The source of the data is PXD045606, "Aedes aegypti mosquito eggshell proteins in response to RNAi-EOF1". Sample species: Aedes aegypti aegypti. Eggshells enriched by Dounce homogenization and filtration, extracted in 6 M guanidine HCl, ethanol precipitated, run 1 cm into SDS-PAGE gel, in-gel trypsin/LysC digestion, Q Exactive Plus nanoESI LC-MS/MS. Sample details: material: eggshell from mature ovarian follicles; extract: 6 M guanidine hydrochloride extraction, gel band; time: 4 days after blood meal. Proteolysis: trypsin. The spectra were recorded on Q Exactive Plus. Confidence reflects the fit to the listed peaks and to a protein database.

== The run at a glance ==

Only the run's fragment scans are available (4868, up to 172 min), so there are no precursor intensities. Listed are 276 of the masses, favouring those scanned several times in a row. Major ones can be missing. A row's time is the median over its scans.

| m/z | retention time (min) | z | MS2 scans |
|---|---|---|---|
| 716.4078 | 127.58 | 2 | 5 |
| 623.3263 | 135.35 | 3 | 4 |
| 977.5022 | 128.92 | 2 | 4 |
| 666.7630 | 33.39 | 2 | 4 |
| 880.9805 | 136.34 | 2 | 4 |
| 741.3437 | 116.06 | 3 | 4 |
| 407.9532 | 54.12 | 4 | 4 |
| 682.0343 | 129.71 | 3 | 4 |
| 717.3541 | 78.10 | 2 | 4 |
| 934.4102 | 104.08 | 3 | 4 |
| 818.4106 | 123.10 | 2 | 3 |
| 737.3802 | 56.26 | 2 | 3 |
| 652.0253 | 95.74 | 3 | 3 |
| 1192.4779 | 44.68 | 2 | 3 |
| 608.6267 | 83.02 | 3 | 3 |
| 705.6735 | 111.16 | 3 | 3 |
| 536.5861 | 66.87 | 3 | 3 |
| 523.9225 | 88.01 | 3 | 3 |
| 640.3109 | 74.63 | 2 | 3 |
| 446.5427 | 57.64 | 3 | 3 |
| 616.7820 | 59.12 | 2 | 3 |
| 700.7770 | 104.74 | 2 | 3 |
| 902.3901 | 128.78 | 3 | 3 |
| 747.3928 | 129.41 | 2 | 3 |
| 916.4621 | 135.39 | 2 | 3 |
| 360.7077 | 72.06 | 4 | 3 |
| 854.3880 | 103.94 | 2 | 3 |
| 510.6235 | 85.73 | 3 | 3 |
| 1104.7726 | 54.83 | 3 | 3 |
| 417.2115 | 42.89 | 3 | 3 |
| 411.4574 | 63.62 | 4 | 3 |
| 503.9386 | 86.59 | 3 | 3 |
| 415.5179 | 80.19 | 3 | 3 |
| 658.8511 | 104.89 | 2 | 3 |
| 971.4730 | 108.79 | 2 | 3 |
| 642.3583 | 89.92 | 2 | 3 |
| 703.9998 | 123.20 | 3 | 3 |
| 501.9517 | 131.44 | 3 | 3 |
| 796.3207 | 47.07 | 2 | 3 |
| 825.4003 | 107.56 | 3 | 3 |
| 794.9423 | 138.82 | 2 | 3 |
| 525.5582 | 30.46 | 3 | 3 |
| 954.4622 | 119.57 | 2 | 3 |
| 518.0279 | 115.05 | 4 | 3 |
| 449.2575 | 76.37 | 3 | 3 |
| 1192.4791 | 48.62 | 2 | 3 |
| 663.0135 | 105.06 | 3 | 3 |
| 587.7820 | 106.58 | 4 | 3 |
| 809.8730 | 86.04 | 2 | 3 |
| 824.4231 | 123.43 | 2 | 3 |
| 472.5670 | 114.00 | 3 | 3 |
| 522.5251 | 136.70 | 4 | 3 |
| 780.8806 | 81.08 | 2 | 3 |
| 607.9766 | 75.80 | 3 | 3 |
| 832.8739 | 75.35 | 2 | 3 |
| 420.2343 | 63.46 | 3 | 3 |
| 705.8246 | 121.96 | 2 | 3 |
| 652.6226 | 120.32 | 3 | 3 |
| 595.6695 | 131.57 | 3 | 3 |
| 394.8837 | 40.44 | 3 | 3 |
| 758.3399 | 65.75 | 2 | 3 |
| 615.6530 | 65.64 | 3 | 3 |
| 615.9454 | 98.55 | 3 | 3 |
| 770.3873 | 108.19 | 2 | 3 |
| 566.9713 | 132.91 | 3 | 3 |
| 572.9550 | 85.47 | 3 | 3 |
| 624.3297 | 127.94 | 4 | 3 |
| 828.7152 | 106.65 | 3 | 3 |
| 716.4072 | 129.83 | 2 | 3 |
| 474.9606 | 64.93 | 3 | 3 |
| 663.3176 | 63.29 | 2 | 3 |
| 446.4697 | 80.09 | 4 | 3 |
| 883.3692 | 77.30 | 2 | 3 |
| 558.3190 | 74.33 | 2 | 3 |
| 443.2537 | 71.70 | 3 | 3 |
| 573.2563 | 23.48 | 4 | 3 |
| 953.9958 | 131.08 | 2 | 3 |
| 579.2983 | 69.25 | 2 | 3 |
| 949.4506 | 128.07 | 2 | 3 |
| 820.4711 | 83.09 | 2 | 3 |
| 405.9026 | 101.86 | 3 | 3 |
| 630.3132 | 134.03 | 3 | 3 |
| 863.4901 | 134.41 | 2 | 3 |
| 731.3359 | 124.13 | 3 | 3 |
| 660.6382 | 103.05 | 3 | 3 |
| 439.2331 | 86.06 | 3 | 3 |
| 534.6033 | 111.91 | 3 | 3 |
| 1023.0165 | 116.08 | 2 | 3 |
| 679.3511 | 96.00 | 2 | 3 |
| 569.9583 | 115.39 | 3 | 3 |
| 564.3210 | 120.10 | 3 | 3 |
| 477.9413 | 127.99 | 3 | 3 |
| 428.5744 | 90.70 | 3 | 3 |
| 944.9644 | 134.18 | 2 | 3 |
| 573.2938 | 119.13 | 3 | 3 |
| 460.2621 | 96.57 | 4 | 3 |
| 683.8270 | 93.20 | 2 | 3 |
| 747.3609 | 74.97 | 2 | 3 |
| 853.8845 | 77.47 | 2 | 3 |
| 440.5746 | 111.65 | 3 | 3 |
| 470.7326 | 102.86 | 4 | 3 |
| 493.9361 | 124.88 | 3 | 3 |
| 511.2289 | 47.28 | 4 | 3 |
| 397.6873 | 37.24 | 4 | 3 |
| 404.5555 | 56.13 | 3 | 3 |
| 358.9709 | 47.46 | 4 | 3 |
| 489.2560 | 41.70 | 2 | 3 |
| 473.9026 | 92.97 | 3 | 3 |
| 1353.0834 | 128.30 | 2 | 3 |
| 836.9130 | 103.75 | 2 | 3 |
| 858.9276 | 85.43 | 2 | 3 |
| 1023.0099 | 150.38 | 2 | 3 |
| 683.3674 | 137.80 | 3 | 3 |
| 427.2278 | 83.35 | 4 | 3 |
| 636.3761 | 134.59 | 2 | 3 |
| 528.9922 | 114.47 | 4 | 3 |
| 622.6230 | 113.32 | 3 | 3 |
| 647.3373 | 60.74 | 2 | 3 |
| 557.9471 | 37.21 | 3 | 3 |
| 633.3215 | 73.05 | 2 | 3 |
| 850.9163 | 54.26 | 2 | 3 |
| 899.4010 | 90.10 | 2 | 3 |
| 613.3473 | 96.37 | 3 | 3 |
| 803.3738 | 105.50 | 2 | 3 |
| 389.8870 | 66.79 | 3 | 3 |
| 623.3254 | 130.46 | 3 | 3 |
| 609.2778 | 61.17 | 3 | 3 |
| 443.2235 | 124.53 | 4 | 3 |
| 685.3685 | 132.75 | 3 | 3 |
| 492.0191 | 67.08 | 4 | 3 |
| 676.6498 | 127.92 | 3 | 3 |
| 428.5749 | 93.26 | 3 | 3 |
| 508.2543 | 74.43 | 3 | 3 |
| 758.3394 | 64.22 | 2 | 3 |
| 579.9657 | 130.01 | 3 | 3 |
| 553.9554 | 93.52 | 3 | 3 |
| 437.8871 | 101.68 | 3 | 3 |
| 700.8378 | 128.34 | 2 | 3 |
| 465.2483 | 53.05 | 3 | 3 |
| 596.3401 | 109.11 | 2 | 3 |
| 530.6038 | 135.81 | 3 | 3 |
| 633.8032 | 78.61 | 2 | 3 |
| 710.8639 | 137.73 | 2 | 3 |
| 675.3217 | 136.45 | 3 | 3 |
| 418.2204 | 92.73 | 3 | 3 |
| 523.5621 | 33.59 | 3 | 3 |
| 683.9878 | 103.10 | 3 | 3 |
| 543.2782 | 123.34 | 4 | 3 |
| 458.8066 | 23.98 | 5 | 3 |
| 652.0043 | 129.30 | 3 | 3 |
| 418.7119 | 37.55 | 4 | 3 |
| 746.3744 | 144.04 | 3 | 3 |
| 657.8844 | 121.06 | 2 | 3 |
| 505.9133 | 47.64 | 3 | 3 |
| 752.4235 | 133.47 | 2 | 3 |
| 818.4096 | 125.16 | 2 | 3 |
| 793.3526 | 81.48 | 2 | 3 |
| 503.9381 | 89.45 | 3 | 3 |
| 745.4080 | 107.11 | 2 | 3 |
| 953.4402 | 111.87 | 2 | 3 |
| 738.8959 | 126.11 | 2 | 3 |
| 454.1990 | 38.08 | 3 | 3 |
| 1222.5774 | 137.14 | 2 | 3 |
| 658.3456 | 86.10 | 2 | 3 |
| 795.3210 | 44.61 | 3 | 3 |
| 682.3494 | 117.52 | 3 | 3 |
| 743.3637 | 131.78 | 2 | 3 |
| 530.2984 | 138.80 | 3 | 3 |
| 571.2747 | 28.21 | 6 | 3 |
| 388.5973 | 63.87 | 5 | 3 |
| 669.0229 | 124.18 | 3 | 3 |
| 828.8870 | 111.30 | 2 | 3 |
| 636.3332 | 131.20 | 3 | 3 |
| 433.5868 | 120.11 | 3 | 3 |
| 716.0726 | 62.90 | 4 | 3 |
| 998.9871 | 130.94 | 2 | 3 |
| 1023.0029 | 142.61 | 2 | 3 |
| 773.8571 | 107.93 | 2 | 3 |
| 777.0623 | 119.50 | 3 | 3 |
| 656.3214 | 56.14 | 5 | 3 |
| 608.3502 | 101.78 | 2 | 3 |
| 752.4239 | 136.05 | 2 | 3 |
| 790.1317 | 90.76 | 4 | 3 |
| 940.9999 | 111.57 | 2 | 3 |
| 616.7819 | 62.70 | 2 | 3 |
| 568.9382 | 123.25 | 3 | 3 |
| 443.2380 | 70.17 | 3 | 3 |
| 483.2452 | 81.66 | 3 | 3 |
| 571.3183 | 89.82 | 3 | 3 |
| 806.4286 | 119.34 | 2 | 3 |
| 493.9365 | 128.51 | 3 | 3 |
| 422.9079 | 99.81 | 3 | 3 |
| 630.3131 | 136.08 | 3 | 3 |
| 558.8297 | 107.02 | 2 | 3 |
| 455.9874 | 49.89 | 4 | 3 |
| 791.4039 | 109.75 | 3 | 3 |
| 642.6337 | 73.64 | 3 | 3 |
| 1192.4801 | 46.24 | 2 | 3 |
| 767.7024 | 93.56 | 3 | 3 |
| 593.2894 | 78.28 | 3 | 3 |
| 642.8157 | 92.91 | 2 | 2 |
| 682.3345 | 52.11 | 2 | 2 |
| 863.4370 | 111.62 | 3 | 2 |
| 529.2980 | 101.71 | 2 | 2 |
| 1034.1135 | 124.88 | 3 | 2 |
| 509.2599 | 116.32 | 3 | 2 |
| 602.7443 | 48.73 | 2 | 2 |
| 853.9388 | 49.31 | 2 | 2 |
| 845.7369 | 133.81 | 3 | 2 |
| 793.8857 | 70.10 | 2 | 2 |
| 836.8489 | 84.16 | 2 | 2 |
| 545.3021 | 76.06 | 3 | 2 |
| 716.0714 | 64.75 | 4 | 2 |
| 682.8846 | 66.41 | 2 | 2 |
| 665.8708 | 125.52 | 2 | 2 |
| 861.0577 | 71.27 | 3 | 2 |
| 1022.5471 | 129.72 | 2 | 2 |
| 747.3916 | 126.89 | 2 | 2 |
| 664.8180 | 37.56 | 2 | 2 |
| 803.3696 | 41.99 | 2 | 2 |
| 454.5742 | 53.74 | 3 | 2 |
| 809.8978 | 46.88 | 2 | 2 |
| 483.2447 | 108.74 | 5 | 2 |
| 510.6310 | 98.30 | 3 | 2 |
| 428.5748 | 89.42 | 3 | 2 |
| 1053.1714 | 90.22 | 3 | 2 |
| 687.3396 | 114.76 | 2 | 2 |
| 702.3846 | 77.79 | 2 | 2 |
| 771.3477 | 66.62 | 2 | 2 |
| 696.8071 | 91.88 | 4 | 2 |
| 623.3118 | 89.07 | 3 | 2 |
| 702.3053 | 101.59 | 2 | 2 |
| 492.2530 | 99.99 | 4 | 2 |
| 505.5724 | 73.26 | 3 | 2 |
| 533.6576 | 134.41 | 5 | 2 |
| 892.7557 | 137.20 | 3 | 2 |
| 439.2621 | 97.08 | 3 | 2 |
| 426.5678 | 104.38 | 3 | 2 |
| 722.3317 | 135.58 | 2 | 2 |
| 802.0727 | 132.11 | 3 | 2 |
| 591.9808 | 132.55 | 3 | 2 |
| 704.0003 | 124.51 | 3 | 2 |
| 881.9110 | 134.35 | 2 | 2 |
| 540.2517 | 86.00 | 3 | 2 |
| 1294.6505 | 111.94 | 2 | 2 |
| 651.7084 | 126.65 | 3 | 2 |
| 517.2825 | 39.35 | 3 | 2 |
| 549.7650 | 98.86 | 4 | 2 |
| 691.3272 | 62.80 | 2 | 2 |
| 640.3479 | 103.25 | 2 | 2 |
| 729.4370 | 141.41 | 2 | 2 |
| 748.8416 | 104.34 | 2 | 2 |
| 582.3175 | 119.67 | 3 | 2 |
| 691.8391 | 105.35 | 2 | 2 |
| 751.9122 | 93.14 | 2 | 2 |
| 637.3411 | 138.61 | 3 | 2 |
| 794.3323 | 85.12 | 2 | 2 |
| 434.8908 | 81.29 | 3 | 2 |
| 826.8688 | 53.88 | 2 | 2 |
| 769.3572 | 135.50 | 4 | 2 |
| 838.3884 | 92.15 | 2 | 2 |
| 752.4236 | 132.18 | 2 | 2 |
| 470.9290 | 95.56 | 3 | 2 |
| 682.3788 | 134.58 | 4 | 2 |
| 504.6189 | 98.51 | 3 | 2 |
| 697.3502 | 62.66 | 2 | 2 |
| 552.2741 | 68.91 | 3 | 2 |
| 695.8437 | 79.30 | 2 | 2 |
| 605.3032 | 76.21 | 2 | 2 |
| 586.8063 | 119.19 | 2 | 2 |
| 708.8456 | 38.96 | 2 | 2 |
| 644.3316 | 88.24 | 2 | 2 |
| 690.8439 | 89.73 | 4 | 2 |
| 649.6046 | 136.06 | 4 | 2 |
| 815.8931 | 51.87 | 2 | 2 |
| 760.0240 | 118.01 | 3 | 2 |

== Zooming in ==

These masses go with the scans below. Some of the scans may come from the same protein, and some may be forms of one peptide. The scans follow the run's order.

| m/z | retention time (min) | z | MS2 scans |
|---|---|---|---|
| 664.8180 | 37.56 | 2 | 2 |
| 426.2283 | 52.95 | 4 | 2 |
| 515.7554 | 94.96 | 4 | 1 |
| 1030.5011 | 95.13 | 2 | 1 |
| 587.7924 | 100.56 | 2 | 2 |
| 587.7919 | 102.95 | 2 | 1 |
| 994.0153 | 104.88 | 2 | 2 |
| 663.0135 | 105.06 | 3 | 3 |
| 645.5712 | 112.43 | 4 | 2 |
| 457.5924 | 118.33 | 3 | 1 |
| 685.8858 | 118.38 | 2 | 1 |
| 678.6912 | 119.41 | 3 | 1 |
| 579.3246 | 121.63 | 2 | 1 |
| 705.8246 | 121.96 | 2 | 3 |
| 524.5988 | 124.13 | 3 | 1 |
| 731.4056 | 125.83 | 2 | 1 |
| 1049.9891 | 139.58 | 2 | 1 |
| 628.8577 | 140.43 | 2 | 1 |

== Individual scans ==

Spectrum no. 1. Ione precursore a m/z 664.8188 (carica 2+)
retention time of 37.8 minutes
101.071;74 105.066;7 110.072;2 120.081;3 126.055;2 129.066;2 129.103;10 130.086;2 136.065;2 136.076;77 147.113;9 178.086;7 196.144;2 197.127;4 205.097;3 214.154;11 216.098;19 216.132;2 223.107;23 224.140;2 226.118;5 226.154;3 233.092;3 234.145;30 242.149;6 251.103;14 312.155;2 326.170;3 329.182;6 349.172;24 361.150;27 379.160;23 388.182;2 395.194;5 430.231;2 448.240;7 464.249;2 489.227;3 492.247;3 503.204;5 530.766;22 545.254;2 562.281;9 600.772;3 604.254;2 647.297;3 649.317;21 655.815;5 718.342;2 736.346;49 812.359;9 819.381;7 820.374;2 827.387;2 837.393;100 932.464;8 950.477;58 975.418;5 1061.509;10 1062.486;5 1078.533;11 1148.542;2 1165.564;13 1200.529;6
Peptide call: YSQLTSSNVDSK
Match probability: 99%
Protein: Small ribosomal subunit protein uS13 (AaeL_AAEL009747, Q16UY9)
Interpreted peaks: 101.071 = immonium Q, 129.103 = y1-H2O, 130.086 = y1-NH3, 136.076 = immonium Y, 147.113 = y1, 214.154 = internal QL-CO, 216.098 = internal SQ, 216.132 = y2-H2O, 223.107 = a2, 233.092 = b2-H2O, 234.145 = y2, 242.149 = internal QL, 251.103 = b2, 329.182 = internal SQL, 349.172 = y3, 361.150 = b3-H2O, 379.160 = b3, 388.182 = internal SSNV, 430.231 = y4-H2O, 448.240 = y4, 464.249 = a4, 492.247 = b4, 530.766 = y10-H2O²⁺, 545.254 = y5-NH3, 562.281 = y5, 649.317 = y6, 655.815 = parent-H2O²⁺, 718.342 = y7-H2O, 736.346 = y7, 819.381 = y8-H2O, 820.374 = y8-NH3, 837.393 = y8, 932.464 = y9-H2O, 950.477 = y9, 1061.509 = y10-NH3, 1078.533 = y10, 1148.542 = y11-NH3, 1165.564 = y11

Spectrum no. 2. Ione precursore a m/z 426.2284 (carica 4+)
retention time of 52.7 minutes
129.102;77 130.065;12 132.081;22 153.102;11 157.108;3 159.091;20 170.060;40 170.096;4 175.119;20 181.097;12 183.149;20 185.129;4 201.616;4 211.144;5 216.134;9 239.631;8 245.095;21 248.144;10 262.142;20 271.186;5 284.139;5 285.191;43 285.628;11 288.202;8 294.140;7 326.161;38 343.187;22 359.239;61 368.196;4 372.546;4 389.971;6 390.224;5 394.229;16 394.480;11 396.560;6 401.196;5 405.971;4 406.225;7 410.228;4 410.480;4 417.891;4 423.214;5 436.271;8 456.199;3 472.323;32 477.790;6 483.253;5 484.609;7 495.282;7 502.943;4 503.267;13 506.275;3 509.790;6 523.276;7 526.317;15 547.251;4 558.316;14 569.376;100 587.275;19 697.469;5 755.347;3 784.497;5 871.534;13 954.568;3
Peptide call: WRPM(ox)PM(ox)SSKPIAIR
Match probability: 99%
Protein: AAEL006126-PA (AaeL_AAEL006126, Q177I5)
Interpreted peaks: 157.108 = y1-H2O, 159.091 = immonium W, 175.119 = y1, 183.149 = internal PI-CO, 185.129 = internal IA, 211.144 = internal PI, 216.134 = internal SK, 245.095 = internal PM(ox), 285.191 = y5²⁺, 285.628 = b4-NH3²⁺, 288.202 = y2, 294.140 = b4²⁺, 326.161 = b2-NH3, 343.187 = b2, 359.239 = y3, 372.546 = y10³⁺, 401.196 = internal RPM(ox), 410.228 = parent-CH4SO⁴⁺, 410.480 = parent-CH4SO⁴⁺ isotope, 423.214 = b3-NH3, 436.271 = y8²⁺, 472.323 = y4, 477.790 = y9-CH4SO²⁺, 509.790 = y9²⁺, 523.276 = b4-CH4SO, 526.317 = y10-CH4SO²⁺, 547.251 = internal PM(ox)SSK, 558.316 = y10²⁺, 569.376 = y5, 587.275 = b4, 697.469 = y6, 784.497 = y7, 871.534 = y8, 954.568 = y9-CH4SO

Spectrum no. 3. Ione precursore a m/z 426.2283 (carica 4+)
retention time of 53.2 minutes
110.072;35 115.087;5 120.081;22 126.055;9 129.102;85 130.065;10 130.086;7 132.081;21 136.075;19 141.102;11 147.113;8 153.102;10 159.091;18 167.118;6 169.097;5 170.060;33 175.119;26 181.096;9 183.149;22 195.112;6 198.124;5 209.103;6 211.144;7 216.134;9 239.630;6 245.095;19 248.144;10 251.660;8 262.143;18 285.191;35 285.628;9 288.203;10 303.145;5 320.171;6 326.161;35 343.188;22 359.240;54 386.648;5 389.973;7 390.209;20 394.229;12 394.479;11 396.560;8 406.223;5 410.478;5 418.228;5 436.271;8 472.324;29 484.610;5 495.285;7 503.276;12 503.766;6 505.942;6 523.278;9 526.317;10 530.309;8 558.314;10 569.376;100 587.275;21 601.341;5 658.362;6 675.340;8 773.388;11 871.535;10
Same precursor as scan 2. The peaks in common include that scan's y2, y3, y4, y5, y5²⁺, y8, y8²⁺ and y10²⁺.
Peptide call: WRPM(ox)PM(ox)SSKPIAIR
Match probability: 99%
Protein: AAEL006126-PA (AaeL_AAEL006126, Q177I5)
Interpreted peaks: 159.091 = immonium W, 175.119 = y1, 183.149 = internal PI-CO, 198.124 = internal SK-H2O, 211.144 = internal PI, 216.134 = internal SK, 245.095 = internal PM(ox), 285.191 = y5²⁺, 285.628 = b4-NH3²⁺, 288.203 = y2, 326.161 = b2-NH3, 343.188 = b2, 359.240 = y3, 436.271 = y8²⁺, 472.324 = y4, 505.942 = y13³⁺, 523.278 = b4-CH4SO, 526.317 = y10-CH4SO²⁺, 558.314 = y10²⁺, 569.376 = y5, 587.275 = b4, 871.535 = y8

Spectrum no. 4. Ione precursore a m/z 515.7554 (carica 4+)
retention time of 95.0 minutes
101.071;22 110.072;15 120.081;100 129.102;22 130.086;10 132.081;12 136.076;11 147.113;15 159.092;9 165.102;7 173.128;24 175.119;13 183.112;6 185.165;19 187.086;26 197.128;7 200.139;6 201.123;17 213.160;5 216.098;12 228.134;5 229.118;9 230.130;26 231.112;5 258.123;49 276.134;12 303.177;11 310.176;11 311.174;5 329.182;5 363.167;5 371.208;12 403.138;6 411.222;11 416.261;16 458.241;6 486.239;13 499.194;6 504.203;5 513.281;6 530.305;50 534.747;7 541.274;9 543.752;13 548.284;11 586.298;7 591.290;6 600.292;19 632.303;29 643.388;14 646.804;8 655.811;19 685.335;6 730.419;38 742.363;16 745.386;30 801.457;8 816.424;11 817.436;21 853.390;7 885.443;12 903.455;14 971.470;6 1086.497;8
Peptide call: AWLSQFQLDTQGHHTYK
Match probability: 99%
Protein: AAEL006126-PA (AaeL_AAEL006126, Q177I5)
Interpreted peaks: 101.071 = immonium Q, 110.072 = immonium H, 120.081 = immonium F, 129.102 = y1-H2O, 130.086 = y1-NH3, 136.076 = immonium Y, 147.113 = y1, 159.092 = immonium W, 173.128 = internal LS-CO, 183.112 = internal LS-H2O, 201.123 = internal LS, 216.098 = internal SQ, 229.118 = y5³⁺, 230.130 = a2, 258.123 = b2, 276.134 = internal QF, 310.176 = y2, 311.174 = internal LSQ-H2O, 329.182 = internal LSQ, 363.167 = internal SQF, 371.208 = b3, 411.222 = y3, 458.241 = b4, 486.239 = y8²⁺, 534.747 = y9-H2O²⁺, 543.752 = y9²⁺, 548.284 = y4, 586.298 = b5, 591.290 = y10-H2O²⁺, 600.292 = y10²⁺, 655.811 = y11-NH3²⁺, 685.335 = y5, 742.363 = y6, 853.390 = y7-NH3, 971.470 = y8, 1086.497 = y9
Probable co-eluting peptide: KPFGSDLASLNIQR, charge 3, m/z 515.95; its peaks: 175.119 = y1, 303.177 = y2, 416.261 = y3, 530.305 = y4, 632.303 = b6, 643.388 = y5, 730.419 = y6, 745.386 = b7, 801.457 = y7, 816.424 = b8, 903.455 = b9

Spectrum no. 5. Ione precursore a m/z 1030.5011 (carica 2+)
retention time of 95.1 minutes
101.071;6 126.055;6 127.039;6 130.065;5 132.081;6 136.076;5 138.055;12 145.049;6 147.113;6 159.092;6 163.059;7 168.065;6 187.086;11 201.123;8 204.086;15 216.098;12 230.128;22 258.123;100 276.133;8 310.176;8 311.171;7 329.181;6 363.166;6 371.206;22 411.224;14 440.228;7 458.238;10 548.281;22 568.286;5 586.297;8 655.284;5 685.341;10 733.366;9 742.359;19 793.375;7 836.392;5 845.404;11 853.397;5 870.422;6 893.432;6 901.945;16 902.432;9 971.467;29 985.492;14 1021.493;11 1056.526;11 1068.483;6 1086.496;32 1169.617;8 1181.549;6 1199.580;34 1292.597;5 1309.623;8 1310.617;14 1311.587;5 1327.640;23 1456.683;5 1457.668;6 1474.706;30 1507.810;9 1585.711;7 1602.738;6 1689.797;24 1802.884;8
The same neutral mass as scan 4, in a different charge state and at about the same time. Shared peaks include that scan's y1, y2, y3, y4, y5, y6, y8 and y9.
Peptide call: AWLSQFQLDTQGHHTYK
Match probability: 99%
Protein: AAEL006126-PA (AaeL_AAEL006126, Q177I5)
Interpreted peaks: 101.071 = immonium Q, 136.076 = immonium Y, 147.113 = y1, 159.092 = immonium W, 201.123 = internal LS, 216.098 = internal SQ, 230.128 = a2, 258.123 = b2, 276.133 = internal QF, 310.176 = y2, 311.171 = internal LSQ-H2O, 329.181 = internal LSQ, 363.166 = internal SQF, 371.206 = b3, 411.224 = y3, 440.228 = b4-H2O, 458.238 = b4, 548.281 = y4, 568.286 = b5-H2O, 586.297 = b5, 685.341 = y5, 733.366 = b6, 742.359 = y6, 793.375 = y13-NH3²⁺, 836.392 = y14-H2O²⁺, 845.404 = y14²⁺, 853.397 = y7-NH3, 870.422 = y7, 893.432 = y15-NH3²⁺, 901.945 = y15²⁺, 971.467 = y8, 1021.493 = parent-H2O²⁺, 1068.483 = y9-H2O, 1086.496 = y9, 1199.580 = y10, 1309.623 = y11-H2O, 1310.617 = y11-NH3, 1327.640 = y11, 1456.683 = y12-H2O, 1457.668 = y12-NH3, 1474.706 = y12, 1689.797 = y14, 1802.884 = y15

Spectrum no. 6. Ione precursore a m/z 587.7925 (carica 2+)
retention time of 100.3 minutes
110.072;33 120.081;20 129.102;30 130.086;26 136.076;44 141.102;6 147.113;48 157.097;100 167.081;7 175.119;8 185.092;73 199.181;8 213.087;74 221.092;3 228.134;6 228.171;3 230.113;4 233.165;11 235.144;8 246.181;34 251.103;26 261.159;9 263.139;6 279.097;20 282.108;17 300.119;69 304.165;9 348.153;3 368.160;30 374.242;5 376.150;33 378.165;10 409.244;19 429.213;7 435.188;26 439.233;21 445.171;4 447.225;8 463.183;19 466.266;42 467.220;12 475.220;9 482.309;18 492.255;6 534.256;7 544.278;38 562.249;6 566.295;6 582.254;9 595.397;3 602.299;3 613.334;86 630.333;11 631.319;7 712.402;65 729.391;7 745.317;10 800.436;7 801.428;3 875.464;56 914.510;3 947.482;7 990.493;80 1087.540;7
Peptide call: SPDYVFGYVK
Match probability: 99%
Protein: AAEL006126-PA (AaeL_AAEL006126, Q177I5)
Interpreted peaks: 120.081 = immonium F, 129.102 = y1-H2O, 130.086 = y1-NH3, 136.076 = immonium Y, 147.113 = y1, 157.097 = a2, 167.081 = b2-H2O, 185.092 = b2, 213.087 = internal PD, 221.092 = internal GY, 228.171 = y2-H2O, 235.144 = internal YV-CO, 246.181 = y2, 251.103 = internal DY-CO, 263.139 = internal YV, 279.097 = internal DY, 282.108 = b3-H2O, 300.119 = b3, 304.165 = internal VFG, 368.160 = internal FGY, 376.150 = internal PDY, 378.165 = internal DYV, 409.244 = y3, 435.188 = a4, 445.171 = b4-H2O, 463.183 = b4, 466.266 = y4, 475.220 = internal PDYV, 534.256 = a5, 544.278 = y9²⁺, 562.249 = b5, 613.334 = y5, 712.402 = y6, 875.464 = y7, 990.493 = y8, 1087.540 = y9

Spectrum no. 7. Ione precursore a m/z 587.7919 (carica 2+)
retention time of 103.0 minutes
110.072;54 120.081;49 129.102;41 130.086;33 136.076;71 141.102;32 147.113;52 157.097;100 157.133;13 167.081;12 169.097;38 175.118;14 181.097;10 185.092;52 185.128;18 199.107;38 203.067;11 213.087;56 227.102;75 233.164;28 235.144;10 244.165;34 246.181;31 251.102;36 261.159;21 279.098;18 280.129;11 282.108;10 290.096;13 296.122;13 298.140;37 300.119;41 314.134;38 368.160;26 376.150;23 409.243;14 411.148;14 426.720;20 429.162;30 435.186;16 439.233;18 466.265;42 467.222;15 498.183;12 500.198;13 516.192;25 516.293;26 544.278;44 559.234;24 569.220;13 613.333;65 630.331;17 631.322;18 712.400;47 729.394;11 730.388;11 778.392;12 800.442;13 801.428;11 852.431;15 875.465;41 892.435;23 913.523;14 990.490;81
Same precursor as scan 6, but 3 min later. Shared peaks include scan 6's y2, y3, y4, y5, y6, y7, y8 and y9²⁺.
Peptide call: SPDYVFGYVK
Match probability: 99%
Protein: AAEL006126-PA (AaeL_AAEL006126, Q177I5)
Interpreted peaks: 120.081 = immonium F, 129.102 = y1-H2O, 130.086 = y1-NH3, 136.076 = immonium Y, 147.113 = y1, 157.097 = a2, 167.081 = b2-H2O, 185.092 = b2, 213.087 = internal PD, 246.181 = y2, 251.102 = internal DY-CO, 279.098 = internal DY, 282.108 = b3-H2O, 300.119 = b3, 368.160 = internal FGY, 376.150 = internal PDY, 409.243 = y3, 466.265 = y4, 544.278 = y9²⁺, 613.333 = y5, 712.400 = y6, 875.465 = y7, 990.490 = y8

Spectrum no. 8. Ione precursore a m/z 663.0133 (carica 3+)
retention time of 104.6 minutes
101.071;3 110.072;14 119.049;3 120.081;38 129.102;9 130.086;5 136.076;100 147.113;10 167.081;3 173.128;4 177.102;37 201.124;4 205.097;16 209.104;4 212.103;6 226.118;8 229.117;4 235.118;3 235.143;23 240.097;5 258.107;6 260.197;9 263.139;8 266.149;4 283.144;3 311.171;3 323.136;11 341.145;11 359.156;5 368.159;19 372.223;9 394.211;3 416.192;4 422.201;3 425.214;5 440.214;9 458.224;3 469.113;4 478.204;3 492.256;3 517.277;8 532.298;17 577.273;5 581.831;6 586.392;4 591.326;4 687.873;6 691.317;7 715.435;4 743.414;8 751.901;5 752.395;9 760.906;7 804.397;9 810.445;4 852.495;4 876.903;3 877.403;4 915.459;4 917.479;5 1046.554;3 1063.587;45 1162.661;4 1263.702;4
Peptide call: GFYVEQTVPNHEVNILK
Match probability: 99%
Protein: AAEL006126-PA (AaeL_AAEL006126, Q177I5)
Interpreted peaks: 101.071 = immonium Q, 110.072 = immonium H, 120.081 = immonium F, 129.102 = y1-H2O, 130.086 = y1-NH3, 136.076 = immonium Y, 147.113 = y1, 173.128 = internal TV-CO, 177.102 = a2, 201.124 = internal TV, 205.097 = b2, 212.103 = internal PN, 229.117 = internal VE, 235.143 = internal YV-CO, 240.097 = internal EQ-H2O, 258.107 = internal EQ, 260.197 = y2, 263.139 = internal YV, 311.171 = internal VPN, 341.145 = internal EQT-H2O, 359.156 = internal EQT, 368.159 = b3, 458.224 = internal VEQT, 478.204 = internal PNHE, 532.298 = y9²⁺, 577.273 = internal PNHEV, 581.831 = y10²⁺, 586.392 = y5, 687.873 = y12-NH3²⁺, 691.317 = internal PNHEVN, 715.435 = y6, 751.901 = y13-H2O²⁺, 752.395 = y13-NH3²⁺, 760.906 = y13²⁺, 810.445 = y14²⁺, 852.495 = y7, 1046.554 = y9-NH3, 1063.587 = y9, 1162.661 = y10, 1263.702 = y11

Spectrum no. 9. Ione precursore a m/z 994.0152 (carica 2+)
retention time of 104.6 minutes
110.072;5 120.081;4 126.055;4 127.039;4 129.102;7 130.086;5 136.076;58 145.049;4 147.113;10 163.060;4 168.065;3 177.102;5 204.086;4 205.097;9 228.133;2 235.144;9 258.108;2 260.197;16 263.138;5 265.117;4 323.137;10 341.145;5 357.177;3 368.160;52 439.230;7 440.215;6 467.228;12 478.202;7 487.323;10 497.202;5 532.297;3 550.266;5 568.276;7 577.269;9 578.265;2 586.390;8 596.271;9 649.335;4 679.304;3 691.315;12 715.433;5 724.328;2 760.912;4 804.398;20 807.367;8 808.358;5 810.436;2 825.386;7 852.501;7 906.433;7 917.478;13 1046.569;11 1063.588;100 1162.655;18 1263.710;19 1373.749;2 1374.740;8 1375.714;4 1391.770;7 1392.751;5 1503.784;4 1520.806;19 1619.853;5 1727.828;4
Same neutral mass as scan 8, at another charge and at about the same time. Shared peaks include that scan's y5, y6, y9, y9²⁺, y10, y11, y13²⁺ and y14²⁺.
Peptide call: GFYVEQTVPNHEVNILK
Match probability: 99%
Protein: AAEL006126-PA (AaeL_AAEL006126, Q177I5)
Interpreted peaks: 110.072 = immonium H, 120.081 = immonium F, 129.102 = y1-H2O, 130.086 = y1-NH3, 136.076 = immonium Y, 147.113 = y1, 177.102 = a2, 205.097 = b2, 228.133 = internal NI, 235.144 = internal YV-CO, 258.108 = internal EQ, 260.197 = y2, 263.138 = internal YV, 357.177 = internal VEQ, 368.160 = b3, 439.230 = a4, 467.228 = b4, 478.202 = internal PNHE, 487.323 = y4, 532.297 = y9²⁺, 568.276 = a5, 577.269 = internal PNHEV, 578.265 = b5-H2O, 586.390 = y5, 596.271 = b5, 691.315 = internal PNHEVN, 715.433 = y6, 724.328 = b6, 760.912 = y13²⁺, 807.367 = b7-H2O, 808.358 = b7-NH3, 810.436 = y14²⁺, 906.433 = b8-H2O, 1046.569 = y9-NH3, 1063.588 = y9, 1162.655 = y10, 1263.710 = y11, 1373.749 = y12-H2O, 1374.740 = y12-NH3, 1391.770 = y12, 1503.784 = y13-NH3, 1520.806 = y13, 1727.828 = b15

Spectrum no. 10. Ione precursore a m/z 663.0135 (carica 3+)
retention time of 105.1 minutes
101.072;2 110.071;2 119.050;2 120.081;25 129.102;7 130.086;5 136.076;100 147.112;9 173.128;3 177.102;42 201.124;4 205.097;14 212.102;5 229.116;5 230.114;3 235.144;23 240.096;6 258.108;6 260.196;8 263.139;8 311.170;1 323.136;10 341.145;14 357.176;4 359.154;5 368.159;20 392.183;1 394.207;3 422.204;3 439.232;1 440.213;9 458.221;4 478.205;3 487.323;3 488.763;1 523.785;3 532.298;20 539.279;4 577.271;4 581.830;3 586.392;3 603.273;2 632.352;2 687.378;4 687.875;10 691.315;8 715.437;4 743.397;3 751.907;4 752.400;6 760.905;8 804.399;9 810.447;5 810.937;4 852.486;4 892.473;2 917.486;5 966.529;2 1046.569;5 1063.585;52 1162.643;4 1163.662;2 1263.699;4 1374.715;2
The same precursor as scan 8. Shared peaks include that scan's y7, y9, y9²⁺, y10, y10²⁺, y11, y13²⁺ and y14²⁺.
Peptide call: GFYVEQTVPNHEVNILK
Match probability: 99%
Protein: AAEL006126-PA (AaeL_AAEL006126, Q177I5)
Interpreted peaks: 101.072 = immonium Q, 110.071 = immonium H, 120.081 = immonium F, 129.102 = y1-H2O, 130.086 = y1-NH3, 136.076 = immonium Y, 147.112 = y1, 173.128 = internal TV-CO, 177.102 = a2, 201.124 = internal TV, 205.097 = b2, 212.102 = internal PN, 229.116 = internal VE, 230.114 = internal QT, 235.144 = internal YV-CO, 240.096 = internal EQ-H2O, 258.108 = internal EQ, 260.196 = y2, 263.139 = internal YV, 311.170 = internal VPN, 341.145 = internal EQT-H2O, 357.176 = internal VEQ, 359.154 = internal EQT, 368.159 = b3, 392.183 = internal YVE, 458.221 = internal VEQT, 478.205 = internal PNHE, 487.323 = y4, 523.785 = y9-NH3²⁺, 532.298 = y9²⁺, 577.271 = internal PNHEV, 581.830 = y10²⁺, 586.392 = y5, 632.352 = y11²⁺, 687.378 = y12-H2O²⁺, 687.875 = y12-NH3²⁺, 691.315 = internal PNHEVN, 715.437 = y6, 751.907 = y13-H2O²⁺, 752.400 = y13-NH3²⁺, 760.905 = y13²⁺, 810.447 = y14²⁺, 852.486 = y7, 966.529 = y8, 1046.569 = y9-NH3, 1063.585 = y9, 1162.643 = y10, 1263.699 = y11

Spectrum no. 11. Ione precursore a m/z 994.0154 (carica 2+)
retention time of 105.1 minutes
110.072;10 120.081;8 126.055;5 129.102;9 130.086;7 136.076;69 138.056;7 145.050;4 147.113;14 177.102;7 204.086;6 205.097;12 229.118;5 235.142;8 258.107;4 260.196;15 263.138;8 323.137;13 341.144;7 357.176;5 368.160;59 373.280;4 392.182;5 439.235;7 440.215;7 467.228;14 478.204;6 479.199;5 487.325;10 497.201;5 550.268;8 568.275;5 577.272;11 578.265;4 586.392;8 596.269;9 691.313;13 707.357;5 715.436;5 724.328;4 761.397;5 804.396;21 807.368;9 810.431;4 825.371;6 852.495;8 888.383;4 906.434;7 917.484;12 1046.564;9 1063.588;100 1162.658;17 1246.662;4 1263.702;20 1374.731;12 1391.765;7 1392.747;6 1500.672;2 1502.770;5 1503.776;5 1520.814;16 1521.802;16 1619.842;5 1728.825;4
The same precursor as scan 9. The peaks in common include that scan's y5, y6, y9, y10, y11, y12, y13 and y14²⁺.
Peptide call: GFYVEQTVPNHEVNILK
Match probability: 99%
Protein: AAEL006126-PA (AaeL_AAEL006126, Q177I5)
Interpreted peaks: 110.072 = immonium H, 120.081 = immonium F, 129.102 = y1-H2O, 130.086 = y1-NH3, 136.076 = immonium Y, 147.113 = y1, 177.102 = a2, 205.097 = b2, 229.118 = internal VE, 235.142 = internal YV-CO, 258.107 = internal EQ, 260.196 = y2, 263.138 = internal YV, 357.176 = internal VEQ, 368.160 = b3, 373.280 = y3, 392.182 = internal YVE, 439.235 = a4, 467.228 = b4, 478.204 = internal PNHE, 487.325 = y4, 568.275 = a5, 577.272 = internal PNHEV, 578.265 = b5-H2O, 586.392 = y5, 596.269 = b5, 691.313 = internal PNHEVN, 715.436 = y6, 724.328 = b6, 807.368 = b7-H2O, 810.431 = y14²⁺, 825.371 = b7, 852.495 = y7, 906.434 = b8-H2O, 1046.564 = y9-NH3, 1063.588 = y9, 1162.658 = y10, 1246.662 = y11-NH3, 1263.702 = y11, 1374.731 = y12-NH3, 1391.765 = y12, 1503.776 = y13-NH3, 1520.814 = y13

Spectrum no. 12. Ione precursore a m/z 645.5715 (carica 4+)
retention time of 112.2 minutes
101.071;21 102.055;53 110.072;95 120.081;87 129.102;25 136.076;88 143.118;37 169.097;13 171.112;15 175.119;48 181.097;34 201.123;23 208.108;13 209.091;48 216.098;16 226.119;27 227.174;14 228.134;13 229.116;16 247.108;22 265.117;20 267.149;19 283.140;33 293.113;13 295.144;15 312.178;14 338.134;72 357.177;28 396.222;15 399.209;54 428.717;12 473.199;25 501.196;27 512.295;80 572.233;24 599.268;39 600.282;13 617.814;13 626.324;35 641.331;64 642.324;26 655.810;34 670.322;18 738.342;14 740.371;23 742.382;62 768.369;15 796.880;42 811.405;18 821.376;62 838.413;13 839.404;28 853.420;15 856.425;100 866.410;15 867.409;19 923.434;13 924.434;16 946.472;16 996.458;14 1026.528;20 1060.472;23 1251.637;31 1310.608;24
Peptide call: QPEYAVFNEHLPQGINTELSHR
Match probability: 99%
Protein: AAEL006126-PA (AaeL_AAEL006126, Q177I5)
Interpreted peaks: 101.071 = a1, 102.055 = immonium E, 110.072 = immonium H, 120.081 = immonium F, 136.076 = immonium Y, 143.118 = internal AV-CO, 171.112 = internal AV, 175.119 = y1, 201.123 = internal LS, 208.108 = b2-H2O, 209.091 = b2-NH3, 216.098 = internal NT, 226.119 = b2, 228.134 = internal IN, 265.117 = internal EY-CO, 283.140 = internal PQG, 293.113 = internal EY, 312.178 = y2, 338.134 = b3-NH3, 396.222 = internal LPQG, 399.209 = y3, 428.717 = y7²⁺, 501.196 = b4-NH3, 512.295 = y4, 572.233 = b5-NH3, 599.268 = b10-H2O²⁺, 617.814 = y11-NH3²⁺, 626.324 = y11²⁺, 641.331 = y5, 655.810 = b11-H2O²⁺, 670.322 = b6-H2O, 742.382 = y6, 768.369 = b13-H2O²⁺, 796.880 = b14-H2O²⁺, 838.413 = y7-H2O, 839.404 = y7-NH3, 853.420 = b15-H2O²⁺, 856.425 = y7, 946.472 = y16²⁺, 1026.528 = y9, 1060.472 = b9-H2O, 1251.637 = y11, 1310.608 = b11-H2O

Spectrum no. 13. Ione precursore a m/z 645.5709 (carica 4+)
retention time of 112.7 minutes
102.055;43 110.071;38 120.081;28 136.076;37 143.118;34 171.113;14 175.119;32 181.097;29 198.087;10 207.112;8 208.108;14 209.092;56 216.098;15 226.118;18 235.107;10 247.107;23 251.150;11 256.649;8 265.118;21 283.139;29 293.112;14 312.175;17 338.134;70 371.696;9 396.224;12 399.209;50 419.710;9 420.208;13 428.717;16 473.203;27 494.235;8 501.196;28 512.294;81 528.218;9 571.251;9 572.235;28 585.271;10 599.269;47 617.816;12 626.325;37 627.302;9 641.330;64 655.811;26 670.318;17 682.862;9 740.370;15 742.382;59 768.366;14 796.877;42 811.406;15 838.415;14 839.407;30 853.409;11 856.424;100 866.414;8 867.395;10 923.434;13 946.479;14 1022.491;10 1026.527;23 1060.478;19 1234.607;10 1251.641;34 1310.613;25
The same precursor as scan 12. Shared peaks include that scan's y5, y6, y7, y7²⁺, y9, y11, y11²⁺ and y16²⁺.
Peptide call: QPEYAVFNEHLPQGINTELSHR
Match probability: 99%
Protein: AAEL006126-PA (AaeL_AAEL006126, Q177I5)
Interpreted peaks: 102.055 = immonium E, 110.071 = immonium H, 120.081 = immonium F, 136.076 = immonium Y, 143.118 = internal AV-CO, 171.113 = internal AV, 175.119 = y1, 198.087 = internal NT-H2O, 207.112 = internal YA-CO, 208.108 = b2-H2O, 209.092 = b2-NH3, 216.098 = internal NT, 226.118 = b2, 235.107 = internal YA, 251.150 = internal HL, 256.649 = y4²⁺, 265.118 = internal EY-CO, 283.139 = internal PQG, 293.112 = internal EY, 312.175 = y2, 338.134 = b3-NH3, 371.696 = y6²⁺, 396.224 = internal LPQG, 399.209 = y3, 419.710 = y7-H2O²⁺, 420.208 = y7-NH3²⁺, 428.717 = y7²⁺, 494.235 = internal NEHL, 501.196 = b4-NH3, 512.294 = y4, 528.218 = internal FNEH, 571.251 = b5-H2O, 572.235 = b5-NH3, 599.269 = b10-H2O²⁺, 617.816 = y11-NH3²⁺, 626.325 = y11²⁺, 641.330 = y5, 655.811 = b11-H2O²⁺, 670.318 = b6-H2O, 682.862 = y12²⁺, 742.382 = y6, 768.366 = b13-H2O²⁺, 796.877 = b14-H2O²⁺, 838.415 = y7-H2O, 839.407 = y7-NH3, 853.409 = b15-H2O²⁺, 856.424 = y7, 946.479 = y16²⁺, 1026.527 = y9, 1060.478 = b9-H2O, 1234.607 = y11-NH3, 1251.641 = y11, 1310.613 = b11-H2O

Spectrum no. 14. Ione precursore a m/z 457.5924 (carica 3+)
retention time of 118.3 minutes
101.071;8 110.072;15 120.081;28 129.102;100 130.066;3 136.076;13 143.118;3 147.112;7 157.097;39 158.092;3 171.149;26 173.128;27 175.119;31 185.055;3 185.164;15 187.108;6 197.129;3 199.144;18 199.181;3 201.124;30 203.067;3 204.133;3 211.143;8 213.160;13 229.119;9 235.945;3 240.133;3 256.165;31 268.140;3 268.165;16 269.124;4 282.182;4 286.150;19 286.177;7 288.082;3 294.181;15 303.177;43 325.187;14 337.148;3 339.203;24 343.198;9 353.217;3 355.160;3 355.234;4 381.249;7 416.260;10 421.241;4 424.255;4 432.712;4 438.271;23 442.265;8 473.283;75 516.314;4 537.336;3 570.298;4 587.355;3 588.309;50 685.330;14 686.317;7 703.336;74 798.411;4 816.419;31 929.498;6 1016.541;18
Peptide call: GVVVSILDDGIQR
Match probability: 99%
Protein: furin (5573800, A0A6I8TJ09)
Interpreted peaks: 101.071 = immonium Q, 129.102 = a2, 157.097 = b2, 158.092 = y1-NH3, 171.149 = internal VV-CO, 173.128 = internal SI-CO, 175.119 = y1, 187.108 = internal VS, 199.144 = internal VV, 201.124 = internal SI, 229.119 = internal LD, 256.165 = b3, 268.165 = internal VVS-H2O, 286.150 = y2-NH3, 286.177 = internal VVS, 288.082 = internal DDG, 303.177 = y2, 355.234 = b4, 416.260 = y3, 424.255 = b5-H2O, 442.265 = b5, 473.283 = y4, 537.336 = b6-H2O, 570.298 = y5-H2O, 588.309 = y5, 685.330 = y6-H2O, 703.336 = y6, 798.411 = y7-H2O, 816.419 = y7, 929.498 = y8, 1016.541 = y9

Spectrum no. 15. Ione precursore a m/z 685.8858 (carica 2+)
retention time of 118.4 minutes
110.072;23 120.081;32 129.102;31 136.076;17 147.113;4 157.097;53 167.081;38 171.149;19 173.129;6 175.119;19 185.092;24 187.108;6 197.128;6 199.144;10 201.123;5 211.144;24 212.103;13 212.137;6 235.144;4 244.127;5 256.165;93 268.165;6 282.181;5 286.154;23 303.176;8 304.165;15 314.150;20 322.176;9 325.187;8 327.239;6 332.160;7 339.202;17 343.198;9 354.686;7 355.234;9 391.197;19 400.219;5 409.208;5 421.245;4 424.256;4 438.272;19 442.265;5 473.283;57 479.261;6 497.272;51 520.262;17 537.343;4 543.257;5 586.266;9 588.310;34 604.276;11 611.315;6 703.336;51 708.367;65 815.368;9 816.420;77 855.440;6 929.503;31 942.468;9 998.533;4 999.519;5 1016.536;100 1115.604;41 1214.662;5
The same neutral mass as scan 14, at another charge and at about the same time. Recurring here: scan 14's y1, y2, y4, y5, y6, y7, y8 and y9.
Peptide call: GVVVSILDDGIQR
Match probability: 99%
Protein: furin (5573800, A0A6I8TJ09)
Interpreted peaks: 129.102 = a2, 157.097 = b2, 171.149 = internal VV-CO, 173.129 = internal SI-CO, 175.119 = y1, 187.108 = internal VS, 199.144 = internal VV, 201.123 = internal SI, 256.165 = b3, 286.154 = y2-NH3, 303.176 = y2, 327.239 = a4, 355.234 = b4, 424.256 = b5-H2O, 442.265 = b5, 473.283 = y4, 537.343 = b6-H2O, 588.310 = y5, 703.336 = y6, 816.420 = y7, 929.503 = y8, 998.533 = y9-H2O, 999.519 = y9-NH3, 1016.536 = y9, 1115.604 = y10, 1214.662 = y11

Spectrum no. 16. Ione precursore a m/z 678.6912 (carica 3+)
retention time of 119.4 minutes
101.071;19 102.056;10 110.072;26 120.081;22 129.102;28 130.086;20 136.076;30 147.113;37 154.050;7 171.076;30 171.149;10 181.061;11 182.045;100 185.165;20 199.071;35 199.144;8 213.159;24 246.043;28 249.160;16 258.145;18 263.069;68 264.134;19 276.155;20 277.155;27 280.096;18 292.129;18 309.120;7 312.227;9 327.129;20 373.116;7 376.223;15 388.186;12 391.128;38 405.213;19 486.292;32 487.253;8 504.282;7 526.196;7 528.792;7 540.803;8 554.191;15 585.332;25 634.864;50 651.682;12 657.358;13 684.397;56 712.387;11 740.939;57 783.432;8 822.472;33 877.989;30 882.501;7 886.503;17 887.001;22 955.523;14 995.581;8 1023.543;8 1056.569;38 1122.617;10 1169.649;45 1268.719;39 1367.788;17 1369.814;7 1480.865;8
Peptide call: DM(ox)QYLVVLTSRPEPLEK
Match probability: 99%
Protein: furin (5573800, A0A6I8TJ09)
Interpreted peaks: 101.071 = immonium Q, 102.056 = immonium E, 129.102 = y1-H2O, 130.086 = y1-NH3, 136.076 = immonium Y, 147.113 = y1, 171.149 = internal VV-CO, 185.165 = internal LV-CO, 199.071 = b2-CH4SO, 199.144 = internal VV, 213.159 = internal LV, 249.160 = internal YL-CO, 258.145 = y2-H2O, 263.069 = b2, 264.134 = internal QY-CO, 276.155 = y2, 277.155 = internal YL, 292.129 = internal QY, 312.227 = internal LVV, 327.129 = b3-CH4SO, 373.116 = b3-H2O, 376.223 = internal YLV, 391.128 = b3, 405.213 = internal QYL, 486.292 = y4, 504.282 = internal QYLV, 526.196 = a4, 528.792 = y9²⁺, 554.191 = b4, 585.332 = y10²⁺, 634.864 = y11²⁺, 657.358 = parent-CH4SO³⁺, 684.397 = y12²⁺, 712.387 = y6, 740.939 = y13²⁺, 822.472 = y14²⁺, 877.989 = y15-NH3²⁺, 886.503 = y15²⁺, 887.001 = y15²⁺ isotope, 955.523 = y8, 1056.569 = y9, 1169.649 = y10, 1268.719 = y11, 1367.788 = y12, 1480.865 = y13

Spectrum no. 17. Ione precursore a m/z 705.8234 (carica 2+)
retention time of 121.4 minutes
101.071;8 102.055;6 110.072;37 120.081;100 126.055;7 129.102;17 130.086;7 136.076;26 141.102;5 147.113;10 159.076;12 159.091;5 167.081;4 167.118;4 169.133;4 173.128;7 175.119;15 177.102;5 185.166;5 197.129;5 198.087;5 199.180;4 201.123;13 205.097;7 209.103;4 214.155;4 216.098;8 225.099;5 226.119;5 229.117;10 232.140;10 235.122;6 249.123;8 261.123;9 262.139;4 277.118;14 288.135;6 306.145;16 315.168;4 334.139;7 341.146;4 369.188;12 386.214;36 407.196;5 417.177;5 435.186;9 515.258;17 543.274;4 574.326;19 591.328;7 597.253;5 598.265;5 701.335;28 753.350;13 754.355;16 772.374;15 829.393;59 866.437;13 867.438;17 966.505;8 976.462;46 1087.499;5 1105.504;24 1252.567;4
Peptide call: TGFEFGAWEPNR
Match probability: 99%
Protein: AAEL006126-PA (AaeL_AAEL006126, Q177I5)
Interpreted peaks: 102.055 = immonium E, 120.081 = immonium F, 159.076 = b2, 159.091 = immonium W, 175.119 = y1, 177.102 = internal GF-CO, 205.097 = internal GF, 249.123 = internal FE-CO, 277.118 = internal FE, 288.135 = b3-H2O, 306.145 = b3, 334.139 = internal GFE, 341.146 = internal EPN, 369.188 = y3-NH3, 386.214 = y3, 407.196 = a4, 417.177 = b4-H2O, 435.186 = b4, 515.258 = y4, 701.335 = y5, 754.355 = y6-H2O, 772.374 = y6, 829.393 = y7, 976.462 = y8, 1087.499 = y9-H2O, 1105.504 = y9, 1252.567 = y10

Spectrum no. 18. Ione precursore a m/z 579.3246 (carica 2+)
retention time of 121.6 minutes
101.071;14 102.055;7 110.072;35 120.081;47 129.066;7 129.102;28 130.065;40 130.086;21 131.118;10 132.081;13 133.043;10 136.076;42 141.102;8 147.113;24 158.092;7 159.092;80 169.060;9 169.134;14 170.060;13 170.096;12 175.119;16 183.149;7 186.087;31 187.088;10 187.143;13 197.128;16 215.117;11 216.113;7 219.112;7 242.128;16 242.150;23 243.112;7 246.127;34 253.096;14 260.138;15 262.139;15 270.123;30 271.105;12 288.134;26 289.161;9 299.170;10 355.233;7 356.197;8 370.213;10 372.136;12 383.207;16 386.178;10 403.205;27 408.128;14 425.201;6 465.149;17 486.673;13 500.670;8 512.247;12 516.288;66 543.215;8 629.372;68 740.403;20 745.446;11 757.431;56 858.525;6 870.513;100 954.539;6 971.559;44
Peptide call: WTLQILNGGR
Match probability: 99%
Protein: furin (5573800, A0A6I8TJ09)
Interpreted peaks: 101.071 = immonium Q, 158.092 = y1-NH3, 159.092 = immonium W, 175.119 = y1, 242.150 = internal LQ, 260.138 = a2, 270.123 = b2-H2O, 288.134 = b2, 289.161 = y3, 355.233 = internal LQI, 383.207 = b3-H2O, 386.178 = y4-NH3, 403.205 = y4, 512.247 = b4-NH3, 516.288 = y5, 629.372 = y6, 740.403 = y7-NH3, 757.431 = y7, 870.513 = y8, 954.539 = y9-NH3, 971.559 = y9

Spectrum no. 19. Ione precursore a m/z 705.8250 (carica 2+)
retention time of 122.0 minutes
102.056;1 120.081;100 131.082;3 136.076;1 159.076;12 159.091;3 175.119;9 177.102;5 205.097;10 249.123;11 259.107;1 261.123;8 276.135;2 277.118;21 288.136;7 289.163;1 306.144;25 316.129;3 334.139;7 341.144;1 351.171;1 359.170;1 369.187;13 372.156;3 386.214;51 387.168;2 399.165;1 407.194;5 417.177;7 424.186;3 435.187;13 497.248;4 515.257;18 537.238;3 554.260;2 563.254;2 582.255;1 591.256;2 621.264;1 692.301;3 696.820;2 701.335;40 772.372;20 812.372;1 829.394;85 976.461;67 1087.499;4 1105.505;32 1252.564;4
The same precursor as scan 17. The peaks in common include scan 17's y3, y4, y5, y6, y7, y8, y9 and y10.
Peptide call: TGFEFGAWEPNR
Match probability: 99%
Protein: AAEL006126-PA (AaeL_AAEL006126, Q177I5)
Interpreted peaks: 102.056 = immonium E, 120.081 = immonium F, 131.082 = a2, 159.076 = b2, 159.091 = immonium W, 175.119 = y1, 177.102 = internal GF-CO, 205.097 = internal GF, 249.123 = internal FE-CO, 259.107 = internal FE-H2O, 276.135 = internal FGA, 277.118 = internal FE, 288.136 = b3-H2O, 289.163 = y2, 306.144 = b3, 316.129 = internal WE, 334.139 = internal GFE, 341.144 = internal EPN, 369.187 = y3-NH3, 386.214 = y3, 387.168 = internal AWE, 407.194 = a4, 417.177 = b4-H2O, 424.186 = internal FEF, 435.187 = b4, 497.248 = y4-H2O, 515.257 = y4, 554.260 = a5, 582.255 = b5, 621.264 = b6-H2O, 692.301 = b7-H2O, 696.820 = parent-H2O²⁺, 701.335 = y5, 772.372 = y6, 812.372 = y7-NH3, 829.394 = y7, 976.461 = y8, 1087.499 = y9-H2O, 1105.505 = y9, 1252.564 = y10

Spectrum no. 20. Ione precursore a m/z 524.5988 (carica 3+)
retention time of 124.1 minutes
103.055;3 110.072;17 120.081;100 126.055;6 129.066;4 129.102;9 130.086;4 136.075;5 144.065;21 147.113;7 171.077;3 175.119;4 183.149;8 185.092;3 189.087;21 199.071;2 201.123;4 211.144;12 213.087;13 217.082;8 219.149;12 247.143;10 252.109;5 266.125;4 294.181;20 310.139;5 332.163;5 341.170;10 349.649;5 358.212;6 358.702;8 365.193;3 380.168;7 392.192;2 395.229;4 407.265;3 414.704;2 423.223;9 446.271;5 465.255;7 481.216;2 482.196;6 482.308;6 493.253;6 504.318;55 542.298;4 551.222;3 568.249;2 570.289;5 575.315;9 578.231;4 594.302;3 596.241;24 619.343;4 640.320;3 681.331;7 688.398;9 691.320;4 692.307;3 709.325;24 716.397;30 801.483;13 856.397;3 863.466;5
Peptide call: DTGAHNIFPDPLFK
Match probability: 99%
Protein: furin (5573800, A0A6I8TJ09)
Interpreted peaks: 110.072 = immonium H, 120.081 = immonium F, 129.066 = internal GA, 129.102 = y1-H2O, 130.086 = y1-NH3, 147.113 = y1, 183.149 = internal PL-CO, 185.092 = internal PD-CO, 189.087 = a2, 199.071 = b2-H2O, 211.144 = internal PL, 213.087 = internal PD, 217.082 = b2, 252.109 = internal HN, 266.125 = internal GAH, 294.181 = y2, 310.139 = internal PDP, 358.212 = internal IFP, 358.702 = y6²⁺, 365.193 = internal HNI, 380.168 = internal GAHN, 407.265 = y3, 423.223 = internal PDPL, 482.196 = b5, 504.318 = y4, 568.249 = a6, 570.289 = internal PDPLF, 578.231 = b6-H2O, 596.241 = b6, 619.343 = y5, 681.331 = a7, 691.320 = b7-H2O, 709.325 = b7, 716.397 = y6, 856.397 = b8, 863.466 = y7

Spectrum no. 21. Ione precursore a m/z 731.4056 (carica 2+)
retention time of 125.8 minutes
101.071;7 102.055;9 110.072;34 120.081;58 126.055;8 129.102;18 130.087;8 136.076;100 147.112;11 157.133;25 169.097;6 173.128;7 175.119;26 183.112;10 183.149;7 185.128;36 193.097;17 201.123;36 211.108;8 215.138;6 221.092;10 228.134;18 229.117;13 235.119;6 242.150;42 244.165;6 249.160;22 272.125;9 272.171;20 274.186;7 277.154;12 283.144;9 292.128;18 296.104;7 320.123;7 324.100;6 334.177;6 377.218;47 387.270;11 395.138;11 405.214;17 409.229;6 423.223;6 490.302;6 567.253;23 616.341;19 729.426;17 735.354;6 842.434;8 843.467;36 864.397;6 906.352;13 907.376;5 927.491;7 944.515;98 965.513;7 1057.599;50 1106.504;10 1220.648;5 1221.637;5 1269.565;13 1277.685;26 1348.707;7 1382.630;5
Peptide call: LAGYITNLNDIVR
Match probability: 99%
Protein: Ferritin (AaeL_AAEL002158, A6KV25)
Interpreted peaks: 136.076 = immonium Y, 157.133 = a2, 175.119 = y1, 185.128 = b2, 193.097 = internal GY-CO, 201.123 = internal DI-CO, 215.138 = internal IT, 221.092 = internal GY, 228.134 = internal NL, 229.117 = internal DI, 242.150 = b3, 249.160 = internal YI-CO, 274.186 = y2, 277.154 = internal YI, 292.128 = internal AGY, 334.177 = internal GYI, 377.218 = a4, 387.270 = y3, 405.214 = b4, 616.341 = y5, 729.426 = y6, 843.467 = y7, 927.491 = y8-NH3, 944.515 = y8, 1057.599 = y9, 1277.685 = y11

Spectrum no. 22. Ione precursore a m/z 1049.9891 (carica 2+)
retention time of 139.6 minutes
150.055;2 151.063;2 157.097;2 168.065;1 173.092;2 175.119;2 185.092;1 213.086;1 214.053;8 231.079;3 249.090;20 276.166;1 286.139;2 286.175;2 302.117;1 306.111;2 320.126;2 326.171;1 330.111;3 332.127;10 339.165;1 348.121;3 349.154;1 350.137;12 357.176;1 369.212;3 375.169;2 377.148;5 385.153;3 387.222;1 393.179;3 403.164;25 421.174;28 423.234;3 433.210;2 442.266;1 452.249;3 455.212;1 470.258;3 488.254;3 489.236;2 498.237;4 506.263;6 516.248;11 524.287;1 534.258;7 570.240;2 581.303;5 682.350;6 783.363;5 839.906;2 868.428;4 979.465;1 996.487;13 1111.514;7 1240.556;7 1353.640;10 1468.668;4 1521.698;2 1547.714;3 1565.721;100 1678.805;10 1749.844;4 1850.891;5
Peptide call: TM(ox)TALPDLEDQWTGTFTR
Match probability: 99%
Protein: AAEL006126-PA (AaeL_AAEL006126, Q177I5)
Interpreted peaks: 173.092 = internal TA, 175.119 = y1, 185.092 = b2-CH4SO, 213.086 = internal PD, 231.079 = b2-H2O, 249.090 = b2, 276.166 = y2, 286.139 = b3-CH4SO, 286.175 = internal TAL, 302.117 = internal M(ox)TA-H2O, 320.126 = internal M(ox)TA, 326.171 = internal LPD, 332.127 = b3-H2O, 350.137 = b3, 357.176 = b4-CH4SO, 393.179 = a4, 403.164 = b4-H2O, 421.174 = b4, 423.234 = y3, 433.210 = internal M(ox)TAL, 455.212 = internal PDLE, 470.258 = b5-CH4SO, 506.263 = a5, 516.248 = b5-H2O, 534.258 = b5, 570.240 = internal PDLED, 581.303 = y5, 682.350 = y6, 783.363 = y13²⁺, 839.906 = y14²⁺, 868.428 = y7, 979.465 = y8-NH3, 996.487 = y8, 1111.514 = y9, 1240.556 = y10, 1353.640 = y11, 1468.668 = y12, 1547.714 = y13-H2O, 1565.721 = y13, 1678.805 = y14, 1749.844 = y15, 1850.891 = y16

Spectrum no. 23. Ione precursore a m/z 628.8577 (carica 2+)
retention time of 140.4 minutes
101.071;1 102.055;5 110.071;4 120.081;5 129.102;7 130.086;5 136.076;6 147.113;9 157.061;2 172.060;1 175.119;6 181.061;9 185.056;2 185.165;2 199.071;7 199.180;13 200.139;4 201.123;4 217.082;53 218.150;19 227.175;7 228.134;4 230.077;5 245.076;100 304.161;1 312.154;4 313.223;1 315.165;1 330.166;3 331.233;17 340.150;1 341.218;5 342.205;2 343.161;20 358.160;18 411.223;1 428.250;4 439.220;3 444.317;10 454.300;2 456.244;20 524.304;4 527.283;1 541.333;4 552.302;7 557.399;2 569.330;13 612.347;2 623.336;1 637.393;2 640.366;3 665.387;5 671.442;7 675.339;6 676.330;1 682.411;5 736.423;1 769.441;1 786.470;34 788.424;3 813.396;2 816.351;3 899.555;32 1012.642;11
Peptide call: DELLDNLLIAK
Match probability: 99%
Protein: Uncharacterized protein (5575340, A0A903TTT3)
Interpreted peaks: 102.055 = immonium E, 129.102 = y1-H2O, 130.086 = y1-NH3, 147.113 = y1, 199.180 = internal LL-CO, 200.139 = y2-H2O, 201.123 = y2-NH3, 217.082 = a2, 218.150 = y2, 227.175 = internal LL, 228.134 = internal NL, 230.077 = internal DN, 245.076 = b2, 313.223 = y3-H2O, 330.166 = a3, 331.233 = y3, 340.150 = b3-H2O, 341.218 = internal NLL, 342.205 = internal LLD, 343.161 = internal LDN, 358.160 = b3, 444.317 = y4, 454.300 = internal NLLI, 456.244 = internal LLDN, 557.399 = y5, 671.442 = y6, 769.441 = y7-NH3, 786.470 = y7, 813.396 = b7, 899.555 = y8, 1012.642 = y9

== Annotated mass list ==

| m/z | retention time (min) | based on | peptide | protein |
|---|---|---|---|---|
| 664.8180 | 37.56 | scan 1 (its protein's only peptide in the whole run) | YSQLTSSNVDSK | Small ribosomal subunit protein uS13 (Q16UY9) (rests on one peptide) |
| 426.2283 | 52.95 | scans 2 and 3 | WRPM(ox)PM(ox)SSKPIAIR | AAEL006126-PA (Q177I5) |
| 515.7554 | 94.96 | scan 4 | AWLSQFQLDTQGHHTYK | AAEL006126-PA (Q177I5) |
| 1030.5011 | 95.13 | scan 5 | AWLSQFQLDTQGHHTYK | AAEL006126-PA (Q177I5) |
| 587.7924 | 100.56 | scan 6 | SPDYVFGYVK | AAEL006126-PA (Q177I5) |
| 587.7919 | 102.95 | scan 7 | SPDYVFGYVK | AAEL006126-PA (Q177I5) |
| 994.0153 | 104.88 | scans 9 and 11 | GFYVEQTVPNHEVNILK | AAEL006126-PA (Q177I5) |
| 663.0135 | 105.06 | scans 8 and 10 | GFYVEQTVPNHEVNILK | AAEL006126-PA (Q177I5) |
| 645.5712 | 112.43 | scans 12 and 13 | QPEYAVFNEHLPQGINTELSHR | AAEL006126-PA (Q177I5) |
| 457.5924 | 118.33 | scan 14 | GVVVSILDDGIQR | furin (A0A6I8TJ09) |
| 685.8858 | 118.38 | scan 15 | GVVVSILDDGIQR | furin (A0A6I8TJ09) |
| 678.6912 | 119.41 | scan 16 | DM(ox)QYLVVLTSRPEPLEK | furin (A0A6I8TJ09) |
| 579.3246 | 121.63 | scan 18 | WTLQILNGGR | furin (A0A6I8TJ09) |
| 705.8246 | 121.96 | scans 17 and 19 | TGFEFGAWEPNR | AAEL006126-PA (Q177I5) |
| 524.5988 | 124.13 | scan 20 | DTGAHNIFPDPLFK | furin (A0A6I8TJ09) |
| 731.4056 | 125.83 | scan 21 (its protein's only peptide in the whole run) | LAGYITNLNDIVR | Ferritin (A6KV25) (rests on one peptide) |
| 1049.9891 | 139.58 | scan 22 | TM(ox)TALPDLEDQWTGTFTR | AAEL006126-PA (Q177I5) |
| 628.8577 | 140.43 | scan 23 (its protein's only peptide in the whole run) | DELLDNLLIAK | Uncharacterized protein (A0A903TTT3) (rests on one peptide) |

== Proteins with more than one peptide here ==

- Scans 2, 3, 4, 5, 6, 7, 8, 9, 10, 11, 12, 13, 17, 19 and 22: 7 peptides of AAEL006126-PA (AaeL_AAEL006126, Q177I5). These scans cover residues 34-45, 55-72, 81-112, 116-129 and 137-170 of its 2087 residues.
- Scans 14, 15, 16, 18 and 20: 4 peptides of furin (5573800, A0A6I8TJ09). These scans cover residues 261-274, 303-315, 554-570 and 714-723 of its 1535 residues.